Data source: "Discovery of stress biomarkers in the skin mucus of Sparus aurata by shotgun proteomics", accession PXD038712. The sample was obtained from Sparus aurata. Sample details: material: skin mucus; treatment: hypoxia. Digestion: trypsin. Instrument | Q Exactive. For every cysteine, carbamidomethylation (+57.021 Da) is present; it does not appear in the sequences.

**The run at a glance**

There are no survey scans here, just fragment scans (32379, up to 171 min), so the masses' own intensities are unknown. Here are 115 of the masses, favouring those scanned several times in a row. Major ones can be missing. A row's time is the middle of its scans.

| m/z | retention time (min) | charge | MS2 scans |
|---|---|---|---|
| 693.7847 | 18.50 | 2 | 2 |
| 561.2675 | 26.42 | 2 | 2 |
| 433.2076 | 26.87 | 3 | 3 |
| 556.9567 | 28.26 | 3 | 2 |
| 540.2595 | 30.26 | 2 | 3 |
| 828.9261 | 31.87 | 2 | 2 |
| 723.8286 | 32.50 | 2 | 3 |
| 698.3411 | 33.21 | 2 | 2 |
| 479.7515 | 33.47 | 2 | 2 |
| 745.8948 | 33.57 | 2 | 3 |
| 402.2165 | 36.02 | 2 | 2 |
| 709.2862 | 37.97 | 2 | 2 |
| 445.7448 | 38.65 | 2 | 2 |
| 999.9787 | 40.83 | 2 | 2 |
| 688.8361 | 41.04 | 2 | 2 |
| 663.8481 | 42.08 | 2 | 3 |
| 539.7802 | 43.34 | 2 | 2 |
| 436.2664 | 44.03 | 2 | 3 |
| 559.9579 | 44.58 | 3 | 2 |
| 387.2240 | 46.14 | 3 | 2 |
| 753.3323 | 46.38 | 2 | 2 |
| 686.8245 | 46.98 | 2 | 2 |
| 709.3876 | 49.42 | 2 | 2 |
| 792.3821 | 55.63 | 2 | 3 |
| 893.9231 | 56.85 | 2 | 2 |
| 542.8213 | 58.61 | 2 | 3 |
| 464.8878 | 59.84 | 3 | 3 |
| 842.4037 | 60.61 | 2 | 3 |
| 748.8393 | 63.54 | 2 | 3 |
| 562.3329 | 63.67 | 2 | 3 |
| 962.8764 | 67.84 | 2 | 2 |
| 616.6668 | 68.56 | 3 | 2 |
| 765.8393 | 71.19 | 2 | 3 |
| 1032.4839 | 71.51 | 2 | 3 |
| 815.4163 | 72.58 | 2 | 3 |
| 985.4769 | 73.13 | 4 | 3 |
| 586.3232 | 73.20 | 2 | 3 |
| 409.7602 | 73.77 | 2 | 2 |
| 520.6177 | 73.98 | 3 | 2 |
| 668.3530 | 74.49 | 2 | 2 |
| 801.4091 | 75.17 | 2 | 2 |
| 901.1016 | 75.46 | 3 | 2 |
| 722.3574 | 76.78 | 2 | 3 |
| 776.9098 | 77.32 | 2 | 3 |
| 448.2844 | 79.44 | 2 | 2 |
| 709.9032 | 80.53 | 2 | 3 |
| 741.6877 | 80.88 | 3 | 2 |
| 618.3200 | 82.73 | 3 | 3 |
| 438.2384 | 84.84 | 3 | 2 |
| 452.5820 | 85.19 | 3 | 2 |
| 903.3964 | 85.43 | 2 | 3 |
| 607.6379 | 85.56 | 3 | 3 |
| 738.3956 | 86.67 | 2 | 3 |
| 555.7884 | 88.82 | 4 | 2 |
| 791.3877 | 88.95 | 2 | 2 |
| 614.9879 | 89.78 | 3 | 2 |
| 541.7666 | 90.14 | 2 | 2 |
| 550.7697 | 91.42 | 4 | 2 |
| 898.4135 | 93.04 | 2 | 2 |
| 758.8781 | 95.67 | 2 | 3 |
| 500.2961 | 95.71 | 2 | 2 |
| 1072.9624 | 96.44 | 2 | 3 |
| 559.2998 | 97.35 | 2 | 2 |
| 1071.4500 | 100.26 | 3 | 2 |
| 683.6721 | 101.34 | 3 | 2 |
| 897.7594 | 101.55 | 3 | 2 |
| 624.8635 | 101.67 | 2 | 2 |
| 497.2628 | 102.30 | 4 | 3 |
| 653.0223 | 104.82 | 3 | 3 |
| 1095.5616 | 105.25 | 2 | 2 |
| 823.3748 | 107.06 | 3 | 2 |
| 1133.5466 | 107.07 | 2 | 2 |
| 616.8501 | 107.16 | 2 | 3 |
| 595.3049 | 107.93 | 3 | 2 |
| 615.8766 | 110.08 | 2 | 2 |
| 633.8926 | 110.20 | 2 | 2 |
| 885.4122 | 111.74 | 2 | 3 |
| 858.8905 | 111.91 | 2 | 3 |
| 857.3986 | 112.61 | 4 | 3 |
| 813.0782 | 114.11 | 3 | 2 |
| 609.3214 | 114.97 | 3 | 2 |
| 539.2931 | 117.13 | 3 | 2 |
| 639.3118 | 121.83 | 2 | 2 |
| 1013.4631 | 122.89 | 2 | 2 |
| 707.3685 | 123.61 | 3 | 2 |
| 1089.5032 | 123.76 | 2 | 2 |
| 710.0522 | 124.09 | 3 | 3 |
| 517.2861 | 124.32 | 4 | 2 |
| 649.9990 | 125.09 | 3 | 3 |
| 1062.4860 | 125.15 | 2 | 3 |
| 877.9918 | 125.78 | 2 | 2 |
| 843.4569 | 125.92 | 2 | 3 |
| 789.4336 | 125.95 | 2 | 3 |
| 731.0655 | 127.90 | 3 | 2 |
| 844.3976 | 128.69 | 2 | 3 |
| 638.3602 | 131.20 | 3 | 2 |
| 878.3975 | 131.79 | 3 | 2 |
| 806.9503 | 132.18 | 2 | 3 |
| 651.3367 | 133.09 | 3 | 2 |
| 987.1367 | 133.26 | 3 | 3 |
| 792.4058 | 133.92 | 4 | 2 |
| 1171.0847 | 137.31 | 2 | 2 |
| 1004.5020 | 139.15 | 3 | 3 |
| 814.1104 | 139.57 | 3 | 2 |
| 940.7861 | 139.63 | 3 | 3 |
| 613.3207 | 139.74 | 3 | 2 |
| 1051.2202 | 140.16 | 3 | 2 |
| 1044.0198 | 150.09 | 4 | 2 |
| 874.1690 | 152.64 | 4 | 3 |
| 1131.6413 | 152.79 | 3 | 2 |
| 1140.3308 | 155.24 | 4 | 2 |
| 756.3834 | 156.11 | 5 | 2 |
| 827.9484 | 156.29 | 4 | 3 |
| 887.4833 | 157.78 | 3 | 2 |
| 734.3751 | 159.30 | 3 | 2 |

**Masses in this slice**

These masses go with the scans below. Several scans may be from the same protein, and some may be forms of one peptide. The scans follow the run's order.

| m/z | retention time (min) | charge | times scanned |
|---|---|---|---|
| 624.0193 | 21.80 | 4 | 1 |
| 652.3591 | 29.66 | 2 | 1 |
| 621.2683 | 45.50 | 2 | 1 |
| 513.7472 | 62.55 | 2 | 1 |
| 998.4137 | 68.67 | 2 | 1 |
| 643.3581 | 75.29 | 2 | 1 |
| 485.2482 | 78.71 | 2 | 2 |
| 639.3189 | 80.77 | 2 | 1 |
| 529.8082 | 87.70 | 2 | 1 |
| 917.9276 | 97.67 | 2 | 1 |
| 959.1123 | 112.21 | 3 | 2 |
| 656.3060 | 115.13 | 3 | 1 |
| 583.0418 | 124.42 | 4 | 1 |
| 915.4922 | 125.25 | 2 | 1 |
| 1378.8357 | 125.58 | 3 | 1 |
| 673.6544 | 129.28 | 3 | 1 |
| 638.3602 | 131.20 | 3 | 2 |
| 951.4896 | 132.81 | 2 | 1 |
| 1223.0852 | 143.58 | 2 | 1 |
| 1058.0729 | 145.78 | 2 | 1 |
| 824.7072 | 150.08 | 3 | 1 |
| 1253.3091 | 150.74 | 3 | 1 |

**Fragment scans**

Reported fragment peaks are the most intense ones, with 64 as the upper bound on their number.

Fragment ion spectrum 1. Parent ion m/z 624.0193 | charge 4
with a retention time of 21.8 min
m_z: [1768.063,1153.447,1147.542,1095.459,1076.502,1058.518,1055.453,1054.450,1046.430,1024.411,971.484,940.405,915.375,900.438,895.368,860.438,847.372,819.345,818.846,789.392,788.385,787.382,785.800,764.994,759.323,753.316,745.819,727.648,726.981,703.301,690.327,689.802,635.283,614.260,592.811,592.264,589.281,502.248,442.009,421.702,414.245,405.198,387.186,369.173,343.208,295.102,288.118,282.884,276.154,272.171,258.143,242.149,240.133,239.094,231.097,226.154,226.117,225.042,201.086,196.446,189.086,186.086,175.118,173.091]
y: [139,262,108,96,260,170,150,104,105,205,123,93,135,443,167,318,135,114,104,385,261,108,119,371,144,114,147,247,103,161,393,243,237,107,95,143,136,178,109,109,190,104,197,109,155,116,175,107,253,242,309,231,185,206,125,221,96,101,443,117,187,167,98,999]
Peak annotations: 276.154: y2 +EK; 405.198: y3 +E; 635.283: y5 +TE; 895.368: y7 +EM; 1024.411: y8 +E; 1153.447: y9 +E; 689.802: y11^2 +PK; 818.846: y13^2 +EE; 940.405: y15^2 +DK; 1054.450: y17^2 +NN; 703.301: y17^3; 726.981: y18^3 +A; 764.994: y19^3 +N; 201.086: b2 +AE; 258.143: y2-H2O; 387.186: y3-H2O; 173.091: a2; 819.345: y13^2 isotope
Proposed sequence: AENANNDKEEPKEEEMTEEEK
Confidence in the match: high
From: Transcription elongation regulator 1 (TCERG1, A0A671VM59)
Probable second peptide in the scan: VASEAVTSPEEK [z=2] - 502.248: y4; 589.281: y5; 690.327: y6; 789.392: y7; 860.438: y8; 1076.502: y10; 1147.542: y11

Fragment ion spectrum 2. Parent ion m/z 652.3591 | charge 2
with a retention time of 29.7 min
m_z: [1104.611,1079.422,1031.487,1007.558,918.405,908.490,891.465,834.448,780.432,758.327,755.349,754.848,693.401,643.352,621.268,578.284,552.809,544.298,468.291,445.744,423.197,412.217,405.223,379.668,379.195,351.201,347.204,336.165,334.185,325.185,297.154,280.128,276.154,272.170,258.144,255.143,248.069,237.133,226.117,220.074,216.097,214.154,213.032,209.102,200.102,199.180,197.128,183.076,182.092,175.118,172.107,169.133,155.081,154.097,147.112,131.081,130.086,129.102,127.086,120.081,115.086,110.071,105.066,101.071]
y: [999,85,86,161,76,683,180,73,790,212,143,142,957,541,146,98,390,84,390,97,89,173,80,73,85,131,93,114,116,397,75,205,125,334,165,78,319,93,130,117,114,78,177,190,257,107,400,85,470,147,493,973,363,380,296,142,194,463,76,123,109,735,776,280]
Peak annotations: 175.118: y1 +R; 272.170: y2 +P; 468.291: y4 +PV; 693.401: y6 +PQ; 347.204: y6^2; 780.432: y7 +S; 908.490: y8 +Q; 1007.558: y9 +V; 1104.611: y10 +P; 552.809: y10^2; 200.102: b2 +QA; 297.154: b3 +P; 255.143: y2-NH3; 891.465: y8-NH3; 445.744: y8-H2O^2; 544.298: y10-NH3^2; 182.092: b2-H2O; 183.076: b2-NH3; 280.128: b3-NH3; 379.195: b4-NH3; 101.071: a1; 172.107: a2; 643.352: precursor-H2O^2; 169.133: internal-PV-CO; 197.128: internal-PV; 216.097: internal-QS; 226.117: internal-PQ; 325.185: internal-PVQ; 412.217: internal-PVQS
Proposed sequence: QAPVQSPQPVPR
Confidence in the match: high
From: Protein transport protein Sec31A (SEC31B, A0A671XY19)

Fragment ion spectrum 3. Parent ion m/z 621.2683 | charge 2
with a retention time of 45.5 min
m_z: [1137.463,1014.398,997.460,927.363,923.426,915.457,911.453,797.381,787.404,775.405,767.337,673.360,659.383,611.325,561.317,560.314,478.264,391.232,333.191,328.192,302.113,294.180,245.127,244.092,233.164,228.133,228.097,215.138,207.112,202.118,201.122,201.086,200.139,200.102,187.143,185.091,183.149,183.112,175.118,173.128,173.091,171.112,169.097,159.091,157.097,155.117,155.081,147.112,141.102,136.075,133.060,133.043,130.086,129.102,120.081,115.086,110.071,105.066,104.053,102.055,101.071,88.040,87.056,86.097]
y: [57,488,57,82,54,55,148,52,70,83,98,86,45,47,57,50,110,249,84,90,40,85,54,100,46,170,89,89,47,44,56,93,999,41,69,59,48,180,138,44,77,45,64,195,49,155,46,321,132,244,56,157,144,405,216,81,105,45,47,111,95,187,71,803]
Peak annotations: 147.112: y1 +K; 294.180: y2 +F; 391.232: y3 +P; 478.264: y4 +S; 767.337: y6 +CE; 927.363: y7 +C; 1014.398: y8 +S; 228.133: b2 +NI; 129.102: y1-H2O; 130.086: y1-NH3; 87.056: a1; 200.139: a2; 157.097: internal-SP-CO; 173.128: internal-IS-CO; 183.112: internal-IS-H2O; 185.091: internal-SP; 201.122: internal-IS; 245.127: internal-PF; 86.097: immonium L/I; 102.055: immonium E; 120.081: immonium F; 133.043: immonium C(cam)
Proposed sequence: NISCCESPFK
Confidence in the match: high
From: inorganic diphosphatase (PPA2, A0A671X0U5)

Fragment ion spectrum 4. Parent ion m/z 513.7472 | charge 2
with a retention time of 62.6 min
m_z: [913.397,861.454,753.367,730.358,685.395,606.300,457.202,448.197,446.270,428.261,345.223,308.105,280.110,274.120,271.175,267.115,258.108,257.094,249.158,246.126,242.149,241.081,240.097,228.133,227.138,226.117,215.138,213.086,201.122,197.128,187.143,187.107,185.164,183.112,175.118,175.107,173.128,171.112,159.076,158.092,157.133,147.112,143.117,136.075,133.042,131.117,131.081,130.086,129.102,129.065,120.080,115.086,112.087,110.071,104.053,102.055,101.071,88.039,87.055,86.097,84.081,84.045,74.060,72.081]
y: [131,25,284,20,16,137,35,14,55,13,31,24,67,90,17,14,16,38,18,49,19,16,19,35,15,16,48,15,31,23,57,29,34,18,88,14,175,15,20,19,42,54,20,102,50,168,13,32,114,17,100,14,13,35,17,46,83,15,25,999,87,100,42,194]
Peak annotations: 175.118: y1 +R; 345.223: y3 +GI; 446.270: y4 +T; 606.300: y5 +C; 753.367: y6 +F; 913.397: y7 +C; 457.202: y7^2; 274.120: b2 +IC; 158.092: y1-NH3; 271.175: y2-NH3; 428.261: y4-H2O; 448.197: y7-H2O^2; 246.126: a2; 131.081: internal-TG-CO; 143.117: internal-GI-CO; 159.076: internal-TG; 171.112: internal-GI; 280.110: internal-CF-CO; 308.105: internal-CF; 74.060: immonium T; 86.097: immonium L/I; 112.087: immonium R-NH3; 120.080: immonium F; 133.042: immonium C(cam)
Proposed sequence: ICFCTGIR
Confidence in the match: high
From: 26S proteasome non-ATPase regulatory subunit 4 (PSMD4, A0A2R2YUM6)

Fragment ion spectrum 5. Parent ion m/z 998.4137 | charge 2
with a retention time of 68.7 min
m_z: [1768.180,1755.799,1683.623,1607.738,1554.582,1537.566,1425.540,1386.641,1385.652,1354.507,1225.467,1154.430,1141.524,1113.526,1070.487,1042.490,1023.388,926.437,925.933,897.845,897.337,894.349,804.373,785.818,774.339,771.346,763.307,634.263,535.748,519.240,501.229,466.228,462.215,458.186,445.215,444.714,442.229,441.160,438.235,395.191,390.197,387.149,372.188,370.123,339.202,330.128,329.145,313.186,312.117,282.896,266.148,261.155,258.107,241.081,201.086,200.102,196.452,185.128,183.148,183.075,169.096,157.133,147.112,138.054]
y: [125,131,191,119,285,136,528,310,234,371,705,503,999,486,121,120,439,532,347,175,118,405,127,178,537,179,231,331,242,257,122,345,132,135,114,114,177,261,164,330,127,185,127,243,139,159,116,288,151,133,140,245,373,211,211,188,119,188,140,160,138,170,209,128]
Peak annotations: 147.112: y1 +K; 261.155: y2 +N; 390.197: y3 +E; 519.240: y4 +E; 634.263: y5 +D; 763.307: y6 +E; 894.349: y7 +M; 1023.388: y8 +E; 1154.430: y9 +M; 1225.467: y10 +A; 1354.507: y11 +E; 1425.540: y12 +A; 1554.582: y13 +E; 1683.623: y14 +E; 185.128: b2 +LA; 313.186: b3 +Q; 442.229: b4 +E; 771.346: b7 +EAE; 372.188: y3-H2O; 501.229: y4-H2O; 1537.566: y13-NH3; 897.337: y15-H2O^2; 897.845: y15-NH3^2; 157.133: a2; 183.075: internal-EA-H2O; 200.102: internal-AQ; 201.086: internal-EA; 258.107: internal-QE; 312.117: internal-EEA-H2O; 329.145: internal-AQE; 330.128: internal-EEA; 387.149: internal-QEE; 458.186: internal-AQEE
Proposed sequence: LAQEEAEAMEMEDEENK
Confidence in the match: high
From: Transcription elongation regulator 1 (TCERG1, A0A671VM59)

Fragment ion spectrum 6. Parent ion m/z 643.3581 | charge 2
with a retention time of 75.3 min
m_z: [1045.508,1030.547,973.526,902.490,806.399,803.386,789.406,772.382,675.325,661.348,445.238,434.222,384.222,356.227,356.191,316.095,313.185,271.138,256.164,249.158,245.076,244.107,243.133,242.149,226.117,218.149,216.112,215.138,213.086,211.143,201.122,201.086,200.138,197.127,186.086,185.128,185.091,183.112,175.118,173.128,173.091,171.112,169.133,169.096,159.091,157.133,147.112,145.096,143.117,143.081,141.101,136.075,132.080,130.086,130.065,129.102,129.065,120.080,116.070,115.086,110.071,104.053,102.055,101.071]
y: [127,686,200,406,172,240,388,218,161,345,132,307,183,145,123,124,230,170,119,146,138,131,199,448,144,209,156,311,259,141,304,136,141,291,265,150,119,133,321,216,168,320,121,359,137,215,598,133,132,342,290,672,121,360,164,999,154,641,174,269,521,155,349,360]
Peak annotations: 147.112: y1 +K; 218.149: y2 +A; 434.222: y4 +SE; 661.348: y6 +NL; 789.406: y7 +Q; 902.490: y8 +L; 973.526: y9 +A; 1030.547: y10 +G; 143.081: b2 +AA; 256.164: b3 +L; 313.185: b4 +G; 384.222: b5 +A; 129.102: y1-H2O; 130.086: y1-NH3; 200.138: y2-H2O; 201.122: y2-NH3; 772.382: y7-NH3; 115.086: a2; 356.227: a5; 242.149: internal-ALG; 356.191: internal-LQN; 101.071: immonium Q; 102.055: immonium E
Proposed sequence: AALGALQNLSEAK
Confidence in the match: high
From: HEAT repeat-containing protein 1 (HEATR1, A0A671WLT9)

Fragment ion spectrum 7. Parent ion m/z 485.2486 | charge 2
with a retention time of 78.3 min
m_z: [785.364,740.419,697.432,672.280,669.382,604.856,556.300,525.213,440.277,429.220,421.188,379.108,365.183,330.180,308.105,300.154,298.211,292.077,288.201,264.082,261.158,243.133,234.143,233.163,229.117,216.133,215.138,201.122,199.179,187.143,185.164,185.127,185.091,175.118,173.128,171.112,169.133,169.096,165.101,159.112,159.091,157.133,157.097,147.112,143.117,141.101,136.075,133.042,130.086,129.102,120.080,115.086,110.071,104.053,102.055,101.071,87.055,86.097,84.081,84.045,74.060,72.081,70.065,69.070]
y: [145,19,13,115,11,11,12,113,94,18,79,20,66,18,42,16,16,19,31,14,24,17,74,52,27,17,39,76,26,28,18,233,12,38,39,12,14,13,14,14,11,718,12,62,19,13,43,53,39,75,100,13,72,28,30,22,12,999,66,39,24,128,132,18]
Peak annotations: 147.112: y1 +K; 234.143: y2 +S; 365.183: y3 +M; 525.213: y4 +C; 672.280: y5 +F; 785.364: y6 +L; 185.127: b2 +AI; 298.211: b3 +L; 129.102: y1-H2O; 130.086: y1-NH3; 216.133: y2-H2O; 157.133: a2; 233.163: internal-LF-CO; 261.158: internal-LF; 264.082: internal-CM-CO; 292.077: internal-CM; 308.105: internal-FC; 379.108: internal-CMS; 421.188: internal-LFC; 84.081: immonium K-NH3; 86.097: immonium L/I; 104.053: immonium M; 120.080: immonium F; 133.042: immonium C(cam)
Proposed sequence: AILFCMSK
Confidence in the match: high
From: Cofilin 1 (CFL1, A0A671TTS1)

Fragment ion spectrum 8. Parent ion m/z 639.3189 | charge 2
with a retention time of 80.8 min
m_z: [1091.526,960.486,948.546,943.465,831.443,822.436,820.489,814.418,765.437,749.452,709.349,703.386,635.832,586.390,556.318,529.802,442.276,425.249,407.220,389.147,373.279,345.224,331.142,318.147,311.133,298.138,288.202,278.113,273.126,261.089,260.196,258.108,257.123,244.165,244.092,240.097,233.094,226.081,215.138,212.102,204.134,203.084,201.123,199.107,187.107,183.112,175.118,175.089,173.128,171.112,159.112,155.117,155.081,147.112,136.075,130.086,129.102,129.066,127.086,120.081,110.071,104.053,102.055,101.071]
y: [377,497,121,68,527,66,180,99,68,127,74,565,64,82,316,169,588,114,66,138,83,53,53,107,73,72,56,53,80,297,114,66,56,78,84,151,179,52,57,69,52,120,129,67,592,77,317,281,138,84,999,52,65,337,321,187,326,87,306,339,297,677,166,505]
Peak annotations: 175.118: y1 +R; 288.202: y2 +L; 345.224: y3 +G; 442.276: y4 +P; 556.318: y5 +N; 703.386: y6 +F; 831.443: y7 +Q; 960.486: y8 +E; 1091.526: y9 +M; 187.107: b2 +SV; 318.147: b3 +M; 425.249: y4-NH3; 814.418: y7-NH3; 943.465: y8-NH3; 159.112: a2; 127.086: internal-PG-CO; 155.081: internal-PG; 171.112: internal-GL; 212.102: internal-NP; 233.094: internal-ME-CO; 240.097: internal-EQ-H2O; 258.108: internal-EQ; 261.089: internal-ME; 389.147: internal-MEQ; 101.071: immonium Q; 102.055: immonium E; 104.053: immonium M; 120.081: immonium F
Proposed sequence: SVMEQFNPGLR
Confidence in the match: high
From: BAR/IMD domain-containing adapter protein 2-like 1 (BAIAP2L1, A0A671XGS5)

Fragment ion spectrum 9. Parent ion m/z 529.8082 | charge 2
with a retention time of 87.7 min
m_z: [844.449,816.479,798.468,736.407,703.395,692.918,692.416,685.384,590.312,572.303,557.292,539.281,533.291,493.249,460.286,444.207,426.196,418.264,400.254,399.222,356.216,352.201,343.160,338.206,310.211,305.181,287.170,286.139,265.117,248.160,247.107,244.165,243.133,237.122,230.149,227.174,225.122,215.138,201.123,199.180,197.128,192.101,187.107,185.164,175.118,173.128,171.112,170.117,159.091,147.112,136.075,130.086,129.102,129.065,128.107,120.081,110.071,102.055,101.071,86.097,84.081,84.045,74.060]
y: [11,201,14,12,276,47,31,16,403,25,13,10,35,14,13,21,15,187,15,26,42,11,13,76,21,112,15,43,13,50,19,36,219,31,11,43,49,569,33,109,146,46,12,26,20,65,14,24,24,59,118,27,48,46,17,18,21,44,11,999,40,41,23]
Peak annotations: 147.112: y1 +K; 248.160: y2 +T; 305.181: y3 +G; 418.264: y4 +L; 533.291: y5 +D; 590.312: y6 +G; 703.395: y7 +L; 352.201: y7^2; 816.479: y8 +L; 243.133: b2 +EI; 356.216: b3 +L; 129.102: y1-H2O; 130.086: y1-NH3; 230.149: y2-H2O; 287.170: y3-H2O; 400.254: y4-H2O; 572.303: y6-H2O; 685.384: y7-H2O; 798.468: y8-H2O; 225.122: b2-H2O; 338.206: b3-H2O; 102.055: a1; 215.138: a2; 171.112: internal-LG; 199.180: internal-IL-CO; 227.174: internal-IL; 286.139: internal-LGD; 343.160: internal-GDLG; 399.222: internal-LLGD; 74.060: immonium T; 84.045: immonium E-H2O; 84.081: immonium K-NH3; 86.097: immonium L/I
Proposed sequence: EILLGDLGTK
Confidence in the match: high
From: Cofilin 1 (CFL1, A0A671TTS1)

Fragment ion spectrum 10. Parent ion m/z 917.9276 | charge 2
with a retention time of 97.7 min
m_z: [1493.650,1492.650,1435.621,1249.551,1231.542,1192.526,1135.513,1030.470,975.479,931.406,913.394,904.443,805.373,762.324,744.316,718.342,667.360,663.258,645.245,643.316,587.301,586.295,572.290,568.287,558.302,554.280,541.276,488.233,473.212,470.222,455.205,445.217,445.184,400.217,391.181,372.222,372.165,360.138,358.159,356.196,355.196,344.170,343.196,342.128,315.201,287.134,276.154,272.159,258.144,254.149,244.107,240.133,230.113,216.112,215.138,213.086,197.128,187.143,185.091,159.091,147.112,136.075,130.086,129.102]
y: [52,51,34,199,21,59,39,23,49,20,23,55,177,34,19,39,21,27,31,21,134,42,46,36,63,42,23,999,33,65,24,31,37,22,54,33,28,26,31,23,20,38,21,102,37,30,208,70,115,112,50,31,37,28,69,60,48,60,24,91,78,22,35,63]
Peak annotations: 147.112: y1 +K; 276.154: y2 +E; 391.181: y3 +D; 488.233: y4 +P; 587.301: y5 +V; 718.342: y6 +M; 805.373: y7 +S; 904.443: y8 +V; 975.479: y9 +A; 1135.513: y10 +C; 1192.526: y11 +G; 1249.551: y12 +G; 1435.621: y13 +W; 1492.650: y14 +G; 215.138: b2 +LT; 272.159: b3 +G; 343.196: b4 +A; 400.217: b5 +G; 586.295: b6 +W; 643.316: b7 +G; 931.406: b10 +GCA; 1030.470: b11 +V; 129.102: y1-H2O; 130.086: y1-NH3; 258.144: y2-H2O; 470.222: y4-H2O; 1231.542: y12-H2O; 197.128: b2-H2O; 254.149: b3-H2O; 568.287: b6-H2O; 913.394: b10-H2O; 187.143: a2; 315.201: a4; 372.222: a5; 558.302: a6; 185.091: internal-PD-CO; 213.086: internal-PD; 216.112: internal-GW-CO; 230.113: internal-TGA; 244.107: internal-GW; 287.134: internal-TGAG; 342.128: internal-PDE; 372.165: internal-GAGW; 159.091: immonium W; 1493.650: y14 isotope
Proposed sequence: LTGAGWGGCAVSMVPDEK
Confidence in the match: high
From: N-acetylgalactosamine kinase (GALK2, A0A671VW61)

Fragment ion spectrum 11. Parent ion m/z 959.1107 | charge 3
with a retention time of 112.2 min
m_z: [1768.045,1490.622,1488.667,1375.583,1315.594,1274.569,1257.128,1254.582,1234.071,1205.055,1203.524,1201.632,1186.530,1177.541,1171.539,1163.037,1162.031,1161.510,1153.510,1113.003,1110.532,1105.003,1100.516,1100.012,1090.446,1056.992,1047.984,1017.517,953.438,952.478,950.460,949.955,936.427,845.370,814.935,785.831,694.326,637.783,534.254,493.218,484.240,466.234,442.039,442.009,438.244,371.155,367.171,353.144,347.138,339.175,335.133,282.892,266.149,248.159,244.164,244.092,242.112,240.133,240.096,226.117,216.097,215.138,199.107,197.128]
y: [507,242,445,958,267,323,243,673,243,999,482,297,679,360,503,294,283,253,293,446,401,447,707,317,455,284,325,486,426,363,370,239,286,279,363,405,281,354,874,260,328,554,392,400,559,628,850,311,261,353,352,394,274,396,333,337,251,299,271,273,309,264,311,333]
Peak annotations: 493.218: y4; 1090.446: y9; 1203.524: y10 +L; 1375.583: y12 +GD; 1488.667: y13 +L; 1100.012: y20^2; 347.138: b3 +SVC; 845.370: b8; 1274.569: b12; 637.783: b12^2; 694.326: b13^2 +L; 949.955: b18-H2O^2; 950.460: b18-NH3^2; 953.438: precursor-NH3^3; 371.155: internal-PADS; 1100.516: y20^2 isotope
Proposed sequence: SVCDSKPADSVQLLGDLMNQSHASCR
Confidence in the match: fairly high
From: N-acetylgalactosamine kinase (GALK2, A0A671VW61)

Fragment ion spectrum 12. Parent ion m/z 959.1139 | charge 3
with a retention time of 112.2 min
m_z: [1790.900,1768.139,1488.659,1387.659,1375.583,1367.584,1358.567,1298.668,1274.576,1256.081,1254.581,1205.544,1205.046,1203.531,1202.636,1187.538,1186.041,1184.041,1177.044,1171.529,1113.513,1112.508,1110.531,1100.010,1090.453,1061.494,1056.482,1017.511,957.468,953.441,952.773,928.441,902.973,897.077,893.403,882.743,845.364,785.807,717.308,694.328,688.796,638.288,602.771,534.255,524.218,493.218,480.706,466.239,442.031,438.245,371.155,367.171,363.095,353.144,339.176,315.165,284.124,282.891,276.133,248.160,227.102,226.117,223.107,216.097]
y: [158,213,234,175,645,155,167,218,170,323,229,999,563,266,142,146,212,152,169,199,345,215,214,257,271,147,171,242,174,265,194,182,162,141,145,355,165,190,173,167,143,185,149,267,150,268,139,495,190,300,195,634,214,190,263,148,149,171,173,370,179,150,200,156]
The same precursor as scan 11 and at about the same time. Recurring here: scan 11's b12, b13^2, y4, y9, y10, y12, y13 and y20^2.
Peak annotations: 493.218: y4; 717.308: y6 +SH; 845.364: y7 +Q; 1090.453: y9 +MN; 1203.531: y10 +L; 1375.583: y12 +GD; 1488.659: y13 +L; 1100.010: y20^2; 897.077: y24^3; 480.706: b9^2; 524.218: b10^2 +S; 1274.576: b12 +VQ; 1387.659: b13 +L; 694.328: b13^2; 1358.567: y12-NH3; 1256.081: y23-H2O^2; 953.441: precursor-NH3^3; 284.124: internal-PAD; 315.165: internal-SVQ; 363.095: internal-CDS; 371.155: internal-PADS
Proposed sequence: SVCDSKPADSVQLLGDLMNQSHASCR
Confidence in the match: fairly high
From: N-acetylgalactosamine kinase (GALK2, A0A671VW61)

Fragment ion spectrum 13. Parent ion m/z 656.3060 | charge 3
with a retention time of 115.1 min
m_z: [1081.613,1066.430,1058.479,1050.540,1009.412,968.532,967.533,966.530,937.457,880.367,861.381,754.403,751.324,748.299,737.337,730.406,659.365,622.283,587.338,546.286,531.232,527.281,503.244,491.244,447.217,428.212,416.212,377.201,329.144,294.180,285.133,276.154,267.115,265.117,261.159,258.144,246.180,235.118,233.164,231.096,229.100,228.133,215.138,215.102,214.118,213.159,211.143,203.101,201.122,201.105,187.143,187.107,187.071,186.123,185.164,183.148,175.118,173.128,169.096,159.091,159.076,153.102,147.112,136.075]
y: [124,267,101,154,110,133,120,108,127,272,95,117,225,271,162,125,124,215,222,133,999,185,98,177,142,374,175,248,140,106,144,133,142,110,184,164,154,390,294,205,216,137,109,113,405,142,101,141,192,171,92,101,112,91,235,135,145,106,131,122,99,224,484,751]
Peak annotations: 147.112: y1 +K; 276.154: y2 +E; 377.201: y3 +T; 491.244: y4 +N; 622.283: y5 +M; 751.324: y6 +E; 880.367: y7 +E; 1009.412: y8 +E; 1066.430: y9 +G; 214.118: b2 +VN; 428.212: b4 +VD; 527.281: b5 +V; 754.403: b7 +IN; 258.144: y2-H2O; 186.123: a2; 329.144: internal-NVD
Proposed sequence: VNVDVINFGEEEMNTEK
Confidence in the match: high
From: 26S proteasome non-ATPase regulatory subunit 4 (PSMD4, A0A2R2YUM6)

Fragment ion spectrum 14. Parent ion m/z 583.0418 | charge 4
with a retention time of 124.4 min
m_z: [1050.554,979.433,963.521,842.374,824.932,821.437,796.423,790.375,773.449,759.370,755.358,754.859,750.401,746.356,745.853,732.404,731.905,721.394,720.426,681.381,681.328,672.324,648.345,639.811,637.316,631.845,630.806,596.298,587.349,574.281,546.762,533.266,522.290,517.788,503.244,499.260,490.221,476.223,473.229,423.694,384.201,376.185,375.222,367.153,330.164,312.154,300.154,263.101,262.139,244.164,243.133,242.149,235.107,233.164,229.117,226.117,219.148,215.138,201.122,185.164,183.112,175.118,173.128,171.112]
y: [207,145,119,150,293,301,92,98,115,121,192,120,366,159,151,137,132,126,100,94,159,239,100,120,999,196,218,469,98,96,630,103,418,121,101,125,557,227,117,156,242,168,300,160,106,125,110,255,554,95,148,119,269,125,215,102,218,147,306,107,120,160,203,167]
Peak annotations: 262.139: y2 +DK; 375.222: y3 +L; 522.290: y4 +F; 637.316: y5 +D; 750.401: y6 +L; 821.437: y7 +A; 384.201: b3 +FVH; 842.374: b7; 979.433: b8 +H; 490.221: b8^2; 546.762: b9^2 +L; 596.298: b10^2 +V; 639.811: b11^2 +S; 754.859: b13^2 +TE; 790.375: b14^2 +A; 630.806: b11-H2O^2; 681.328: b12-H2O^2; 745.853: b13-H2O^2; 219.148: a2; 201.122: internal-LD-CO; 229.117: internal-LD; 235.107: internal-DF-CO; 263.101: internal-DF; 300.154: internal-ALD; 376.185: internal-LDF; 746.356: b13-H2O^2 isotope; 755.358: b13^2 isotope
Proposed sequence: FVHSENQHLVSTEALDFLDK
Confidence in the match: high
From: non-specific serine/threonine protein kinase (LOC115567553, A0A671TXX3)

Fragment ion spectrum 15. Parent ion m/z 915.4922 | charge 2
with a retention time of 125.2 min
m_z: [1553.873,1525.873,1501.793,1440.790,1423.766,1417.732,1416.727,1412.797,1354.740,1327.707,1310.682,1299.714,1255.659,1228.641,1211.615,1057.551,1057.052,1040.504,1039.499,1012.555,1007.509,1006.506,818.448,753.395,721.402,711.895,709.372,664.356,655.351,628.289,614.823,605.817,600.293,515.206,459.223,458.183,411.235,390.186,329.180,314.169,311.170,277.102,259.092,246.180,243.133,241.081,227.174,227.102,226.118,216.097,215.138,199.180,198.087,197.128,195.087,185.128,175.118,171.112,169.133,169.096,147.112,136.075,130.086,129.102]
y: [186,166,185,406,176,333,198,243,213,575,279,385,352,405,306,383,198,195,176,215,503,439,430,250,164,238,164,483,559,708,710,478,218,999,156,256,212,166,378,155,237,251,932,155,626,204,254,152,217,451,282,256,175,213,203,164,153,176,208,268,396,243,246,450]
Peak annotations: 277.102: y2 +EE; 390.186: y3 +L; 1255.659: y13; 1501.793: y15 +FV; 216.097: b2 +QS; 329.180: b3 +L; 818.448: b7; 1228.641: b13; 614.823: b13^2; 1327.707: b14 +V; 664.356: b14^2; 1440.790: b15 +L; 1553.873: b16 +L; 259.092: y2-H2O; 198.087: b2-H2O; 311.170: b3-H2O; 459.223: b4-NH3; 1211.615: b13-NH3; 605.817: b13-H2O^2; 1310.682: b14-NH3; 655.351: b14-H2O^2; 1423.766: b15-NH3; 711.895: b15-H2O^2; 1299.714: a14; 1412.797: a15; 1525.873: a16; 171.112: internal-AV; 199.180: internal-LL-CO; 215.138: internal-LE-CO; 227.174: internal-LL; 243.133: internal-LE
Proposed sequence: QSLFVSRPGGGAAVLLEE
Confidence in the match: high
From: N-acetylgalactosamine kinase (GALK2, A0A671VW61)

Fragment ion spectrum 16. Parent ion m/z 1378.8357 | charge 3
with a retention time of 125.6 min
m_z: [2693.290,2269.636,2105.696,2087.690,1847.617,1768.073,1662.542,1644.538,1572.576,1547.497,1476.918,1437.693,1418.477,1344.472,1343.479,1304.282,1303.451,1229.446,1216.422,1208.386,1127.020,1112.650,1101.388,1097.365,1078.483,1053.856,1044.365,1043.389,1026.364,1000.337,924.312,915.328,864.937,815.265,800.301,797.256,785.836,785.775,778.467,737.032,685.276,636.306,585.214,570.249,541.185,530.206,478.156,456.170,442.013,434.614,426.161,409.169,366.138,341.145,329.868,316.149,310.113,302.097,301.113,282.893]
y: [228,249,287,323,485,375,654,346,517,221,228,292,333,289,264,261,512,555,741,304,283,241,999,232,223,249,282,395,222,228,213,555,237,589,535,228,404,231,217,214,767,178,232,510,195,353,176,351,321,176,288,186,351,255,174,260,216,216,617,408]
Peak annotations: none made
Proposed sequence: no confident match

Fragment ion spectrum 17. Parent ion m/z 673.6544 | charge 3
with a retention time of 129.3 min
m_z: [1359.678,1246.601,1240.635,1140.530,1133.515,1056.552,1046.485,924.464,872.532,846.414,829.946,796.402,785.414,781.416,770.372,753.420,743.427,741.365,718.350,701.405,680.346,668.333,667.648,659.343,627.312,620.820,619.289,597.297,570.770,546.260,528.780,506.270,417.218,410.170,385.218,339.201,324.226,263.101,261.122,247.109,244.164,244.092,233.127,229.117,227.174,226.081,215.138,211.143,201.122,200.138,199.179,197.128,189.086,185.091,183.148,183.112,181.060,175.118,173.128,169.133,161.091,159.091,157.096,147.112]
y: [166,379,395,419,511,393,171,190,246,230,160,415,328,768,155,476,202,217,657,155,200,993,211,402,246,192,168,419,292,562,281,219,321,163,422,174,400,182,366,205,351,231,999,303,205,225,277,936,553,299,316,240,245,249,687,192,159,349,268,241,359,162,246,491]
Peak annotations: 175.118: y1 +R; 417.218: y4 +GGQ; 546.260: y5 +E; 659.343: y6 +I; 796.402: y7 +H; 924.464: y8 +Q; 1140.530: y10 +SE; 570.770: y10^2; 627.312: y11^2 +L; 741.365: y13^2 +DL; 244.092: b2 +QD; 226.081: b2-H2O; 667.648: precursor-H2O^3
Proposed sequence: QDFFDLLSEQHIEGGQR
Confidence in the match: high
From: Transcription elongation regulator 1 (TCERG1, A0A671VM59)
Probable second peptide in the scan: TSPYPLILSFENHVDSAK [z=3] - 147.112: y1; 189.086: b2; 770.372: y7; 1046.485: y9; 1133.515: y10; 1246.601: y11; 1359.678: y12

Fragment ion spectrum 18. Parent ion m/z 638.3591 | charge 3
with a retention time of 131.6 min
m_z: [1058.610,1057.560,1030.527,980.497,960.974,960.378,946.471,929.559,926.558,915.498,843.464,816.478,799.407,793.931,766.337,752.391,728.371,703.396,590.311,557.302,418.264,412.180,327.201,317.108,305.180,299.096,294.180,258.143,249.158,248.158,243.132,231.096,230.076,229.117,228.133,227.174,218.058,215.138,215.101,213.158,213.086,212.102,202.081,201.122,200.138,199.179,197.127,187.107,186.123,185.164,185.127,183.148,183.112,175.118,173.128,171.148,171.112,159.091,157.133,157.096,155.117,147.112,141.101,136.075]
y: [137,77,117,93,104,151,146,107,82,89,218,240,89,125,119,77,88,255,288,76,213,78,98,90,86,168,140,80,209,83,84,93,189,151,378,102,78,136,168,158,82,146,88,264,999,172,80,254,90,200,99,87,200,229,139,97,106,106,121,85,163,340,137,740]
Compared with scan 9, this peptide measures about 854.45 Da heavier. The peaks in common include scan 9's y1, y2, y3, y4, y6, y7 and y8.
Peak annotations: 147.112: y1 +K; 248.158: y2 +T; 305.180: y3 +G; 418.264: y4 +L; 590.311: y6 +GD; 703.396: y7 +L; 816.478: y8 +L; 929.559: y9 +I; 1058.610: y10 +E; 793.931: y15^2; 843.464: y16^2 +V; 228.133: b2 +NI; 327.201: b3 +V; 201.122: y4-NH3^2; 258.143: y5-H2O^2; 200.138: a2
Proposed sequence: NIVLDDGKEILLGDLGTK
Confidence in the match: high
From: Cofilin 1 (CFL1, A0A671TTS1)

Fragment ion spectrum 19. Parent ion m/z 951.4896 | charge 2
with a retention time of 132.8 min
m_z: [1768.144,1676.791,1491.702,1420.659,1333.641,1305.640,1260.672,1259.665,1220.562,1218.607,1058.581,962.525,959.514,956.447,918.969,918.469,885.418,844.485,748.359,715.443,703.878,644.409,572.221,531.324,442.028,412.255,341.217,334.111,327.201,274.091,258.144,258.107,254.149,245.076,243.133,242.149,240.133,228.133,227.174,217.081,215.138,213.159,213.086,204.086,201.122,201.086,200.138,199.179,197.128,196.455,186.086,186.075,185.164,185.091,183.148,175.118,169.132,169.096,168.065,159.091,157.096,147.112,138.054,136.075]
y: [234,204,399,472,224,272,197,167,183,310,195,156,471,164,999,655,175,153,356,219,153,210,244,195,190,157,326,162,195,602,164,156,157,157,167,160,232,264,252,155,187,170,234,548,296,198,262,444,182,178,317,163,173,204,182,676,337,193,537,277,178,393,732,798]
Peak annotations: 175.118: y1 +R; 748.359: y6; 885.418: y7 +H; 956.447: y8 +A; 1220.562: y10 +TY; 1333.641: y11 +L; 201.086: b2 +EA; 136.075: immonium Y
Proposed sequence: EALAALLTYAHPEEFAR
Confidence in the match: fairly high
From: Protein transport protein Sec31A (SEC31B, A0A671XY19)

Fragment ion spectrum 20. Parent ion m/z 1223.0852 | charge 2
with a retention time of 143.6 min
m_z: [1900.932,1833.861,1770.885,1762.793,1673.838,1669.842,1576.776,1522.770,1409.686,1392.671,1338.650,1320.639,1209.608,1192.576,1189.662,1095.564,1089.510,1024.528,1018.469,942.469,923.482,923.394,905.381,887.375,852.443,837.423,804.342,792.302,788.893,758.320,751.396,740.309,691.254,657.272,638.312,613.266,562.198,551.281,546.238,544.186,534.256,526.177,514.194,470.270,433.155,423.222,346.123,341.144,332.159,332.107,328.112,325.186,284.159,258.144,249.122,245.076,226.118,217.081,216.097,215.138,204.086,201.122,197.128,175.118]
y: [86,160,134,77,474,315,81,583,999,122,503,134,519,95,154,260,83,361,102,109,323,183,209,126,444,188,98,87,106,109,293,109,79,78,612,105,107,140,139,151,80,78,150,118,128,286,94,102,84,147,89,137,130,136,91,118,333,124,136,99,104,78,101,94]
Peak annotations: 423.222: y3 +FEK; 551.281: y4 +Q; 638.312: y5 +S; 751.396: y6 +L; 852.443: y7 +T; 923.482: y8 +A; 1024.528: y9 +T; 1095.564: y10 +A; 1209.608: y11 +N; 1338.650: y12 +E; 1409.686: y13 +A; 1522.770: y14 +L; 1669.842: y15 +F; 1770.885: y16 +T; 215.138: b2 +LT; 546.238: b5 +SED; 923.394: b8 +ETF; 258.144: y2-H2O; 534.256: y4-NH3; 1192.576: y11-NH3; 1320.639: y12-H2O; 1392.671: y13-NH3; 197.128: b2-H2O; 284.159: b3-H2O; 657.272: b6-H2O; 758.320: b7-H2O; 905.381: b8-H2O; 1018.469: b9-H2O; 1089.510: b10-H2O; 201.122: internal-LS; 216.097: internal-SQ; 217.081: internal-SE; 245.076: internal-ED; 249.122: internal-TF; 328.112: internal-DET-H2O; 332.107: internal-SED; 346.123: internal-DET; 433.155: internal-TSED
Proposed sequence: LTSEDETFLAENATATLSQFEK
Confidence in the match: high
From: Leucine zipper and CTNNBIP1 domain containing (LZIC, A0A671UQC6)

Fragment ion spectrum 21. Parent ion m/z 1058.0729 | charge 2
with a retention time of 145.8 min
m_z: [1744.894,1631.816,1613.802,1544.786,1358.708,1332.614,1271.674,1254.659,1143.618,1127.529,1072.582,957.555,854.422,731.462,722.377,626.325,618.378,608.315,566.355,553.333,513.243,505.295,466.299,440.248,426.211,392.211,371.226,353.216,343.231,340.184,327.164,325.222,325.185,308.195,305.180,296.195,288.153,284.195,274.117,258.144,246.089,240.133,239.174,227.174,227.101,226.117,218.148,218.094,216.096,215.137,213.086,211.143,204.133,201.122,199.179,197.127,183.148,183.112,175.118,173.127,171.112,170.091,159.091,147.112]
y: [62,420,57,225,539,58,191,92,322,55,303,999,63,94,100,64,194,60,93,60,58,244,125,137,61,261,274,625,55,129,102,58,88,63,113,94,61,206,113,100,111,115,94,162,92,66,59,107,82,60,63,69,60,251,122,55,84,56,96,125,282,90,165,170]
Peak annotations: 147.112: y1 +K; 218.148: y2 +A; 305.180: y3 +S; 392.211: y4 +S; 505.295: y5 +L; 618.378: y6 +L; 731.462: y7 +L; 957.555: y9 +PE; 1072.582: y10 +D; 1143.618: y11 +A; 1271.674: y12 +Q; 1358.708: y13 +S; 1544.786: y14 +W; 1631.816: y15 +S; 1744.894: y16 +I; 171.112: b2 +GI; 284.195: b3 +L; 371.226: b4 +S; 201.122: y2-NH3; 288.153: y3-NH3; 1254.659: y12-NH3; 1613.802: y15-H2O; 353.216: b4-H2O; 466.299: b5-H2O; 553.333: b6-H2O; 343.231: a4; 199.179: internal-IL-CO; 213.086: internal-DP; 216.096: internal-SQ; 227.101: internal-PE; 227.174: internal-IL; 274.117: internal-SW; 340.184: internal-PEL; 566.355: internal-PELLL; 159.091: immonium W
Proposed sequence: GILSISWSQADPELLLSSAK
Confidence in the match: high
From: Protein transport protein Sec31A (SEC31B, A0A671XY19)

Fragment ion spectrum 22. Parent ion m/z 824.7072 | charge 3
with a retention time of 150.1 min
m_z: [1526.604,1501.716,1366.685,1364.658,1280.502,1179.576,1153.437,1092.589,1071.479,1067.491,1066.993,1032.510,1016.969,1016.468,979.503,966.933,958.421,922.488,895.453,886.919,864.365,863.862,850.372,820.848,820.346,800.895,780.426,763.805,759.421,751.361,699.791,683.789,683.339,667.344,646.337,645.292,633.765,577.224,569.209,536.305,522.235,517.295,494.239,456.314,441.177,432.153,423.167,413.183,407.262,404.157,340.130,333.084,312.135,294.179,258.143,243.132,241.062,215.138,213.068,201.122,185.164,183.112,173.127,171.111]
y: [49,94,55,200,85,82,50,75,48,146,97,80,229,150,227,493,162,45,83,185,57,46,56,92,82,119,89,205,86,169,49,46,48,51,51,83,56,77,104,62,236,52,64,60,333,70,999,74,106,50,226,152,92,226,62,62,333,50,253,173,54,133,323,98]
Peak annotations: none made
Proposed sequence: no peptide assigned

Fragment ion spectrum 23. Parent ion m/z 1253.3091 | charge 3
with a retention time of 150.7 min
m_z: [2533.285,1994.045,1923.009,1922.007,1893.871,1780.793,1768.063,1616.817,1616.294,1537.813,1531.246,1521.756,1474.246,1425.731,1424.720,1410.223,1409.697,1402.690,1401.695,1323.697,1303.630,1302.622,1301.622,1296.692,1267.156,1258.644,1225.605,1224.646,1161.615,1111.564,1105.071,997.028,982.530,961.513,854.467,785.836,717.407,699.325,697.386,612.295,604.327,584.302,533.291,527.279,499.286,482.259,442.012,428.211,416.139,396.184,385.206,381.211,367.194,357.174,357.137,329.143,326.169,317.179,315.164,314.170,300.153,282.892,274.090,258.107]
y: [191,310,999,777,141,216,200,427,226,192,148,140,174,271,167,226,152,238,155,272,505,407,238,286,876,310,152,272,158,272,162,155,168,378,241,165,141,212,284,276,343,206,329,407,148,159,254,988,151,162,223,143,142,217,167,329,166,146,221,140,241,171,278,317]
Peak annotations: 533.291: y5; 604.327: y6 +A; 717.407: y7 +L; 854.467: y8 +H; 982.530: y9 +Q; 1111.564: y10 +E; 1224.646: y11 +L; 1424.720: y13 +EA; 1537.813: y14 +L; 1922.007: y18; 961.513: y18^2; 997.028: y19^2 +A; 2533.285: y24; 1267.156: y24^2; 1323.697: y25^2 +I; 1409.697: y27^2 +GD; 1531.246: y29^2 +DQ; 1616.294: y31^2 +GI; 300.153: b3 +VAE; 428.211: b4 +Q; 527.279: b5 +V; 584.302: b6 +G; 697.386: b7 +I; 1225.605: b12; 315.164: y3-H2O; 1258.644: y24-NH3^2; 499.286: a5; 258.107: internal-EQ; 314.170: internal-LEA; 326.169: internal-DIP; 329.143: internal-AEQ; 357.174: internal-EQV; 385.206: internal-VGID; 416.139: internal-DQGD; 612.295: internal-PDLSQA; 1425.731: y13 isotope; 1923.009: y18 isotope
Proposed sequence: VAEQVGIDQGDIPDLSQAPSSLLEALEQHLASLEGK
Confidence in the match: high
From: Phosphatidylinositol-binding clathrin assembly protein (si:ch211-200p22.4, A0A671W062)

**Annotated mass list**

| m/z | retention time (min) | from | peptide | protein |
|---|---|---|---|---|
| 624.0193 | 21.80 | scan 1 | AENANNDKEEPKEEEMTEEEK | TCERG1 |
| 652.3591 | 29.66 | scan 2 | QAPVQSPQPVPR | SEC31B |
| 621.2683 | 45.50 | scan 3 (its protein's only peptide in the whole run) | NISCCESPFK | PPA2 (rests on one peptide) |
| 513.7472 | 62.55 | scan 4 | ICFCTGIR | PSMD4 |
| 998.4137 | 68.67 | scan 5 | LAQEEAEAMEMEDEENK | TCERG1 |
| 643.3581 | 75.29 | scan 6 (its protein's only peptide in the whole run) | AALGALQNLSEAK | HEATR1 (rests on one peptide) |
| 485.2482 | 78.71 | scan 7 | AILFCMSK | CFL1 |
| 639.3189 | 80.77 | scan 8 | SVMEQFNPGLR | BAIAP2L1 |
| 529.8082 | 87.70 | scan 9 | EILLGDLGTK | CFL1 |
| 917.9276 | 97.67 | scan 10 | LTGAGWGGCAVSMVPDEK | GALK2 |
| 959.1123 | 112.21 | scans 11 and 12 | SVCDSKPADSVQLLGDLMNQSHASCR | GALK2 |
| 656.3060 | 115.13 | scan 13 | VNVDVINFGEEEMNTEK | PSMD4 |
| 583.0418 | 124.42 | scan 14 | FVHSENQHLVSTEALDFLDK | non-specific serine/threonine protein kinase (A0A671TXX3) |
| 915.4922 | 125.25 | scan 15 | QSLFVSRPGGGAAVLLEE | GALK2 |
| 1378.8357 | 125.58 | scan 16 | unlabelled | - |
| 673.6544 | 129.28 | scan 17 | QDFFDLLSEQHIEGGQR | TCERG1 |
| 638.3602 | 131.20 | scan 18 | NIVLDDGKEILLGDLGTK | CFL1 |
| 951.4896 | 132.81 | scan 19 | EALAALLTYAHPEEFAR | SEC31B |
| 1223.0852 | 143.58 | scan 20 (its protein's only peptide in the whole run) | LTSEDETFLAENATATLSQFEK | LZIC (rests on one peptide) |
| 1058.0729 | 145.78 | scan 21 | GILSISWSQADPELLLSSAK | SEC31B |
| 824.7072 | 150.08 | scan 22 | unlabelled | - |
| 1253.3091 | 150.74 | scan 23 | VAEQVGIDQGDIPDLSQAPSSLLEALEQHLASLEGK | si:ch211-200p22.4 |

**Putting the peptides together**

- Scans 1, 5 and 17: 3 peptides of Transcription elongation regulator 1 (TCERG1, A0A671VM59). These scans cover residues 330-367 and 643-659 of its 944 residues.
- Scans 2, 19 and 21: 3 peptides of Protein transport protein Sec31A (SEC31B, A0A671XY19). These scans cover residues 263-282, 413-424 and 653-669 of its 1206 residues.
- Scans 4 and 13: 2 peptides of 26S proteasome non-ATPase regulatory subunit 4 (PSMD4, A0A2R2YUM6). These scans cover residues 84-91 and 136-152 of its 375 residues.
- Scans 7, 9 and 18: 3 peptides of Cofilin 1 (CFL1, A0A671TTS1). These scans cover residues 90-97 and 101-118 of its 221 residues.
- Scans 10, 11, 12 and 15: 3 peptides of N-acetylgalactosamine kinase (GALK2, A0A671VW61). These scans cover residues 352-377, 404-421 and 446-463 of its 463 residues.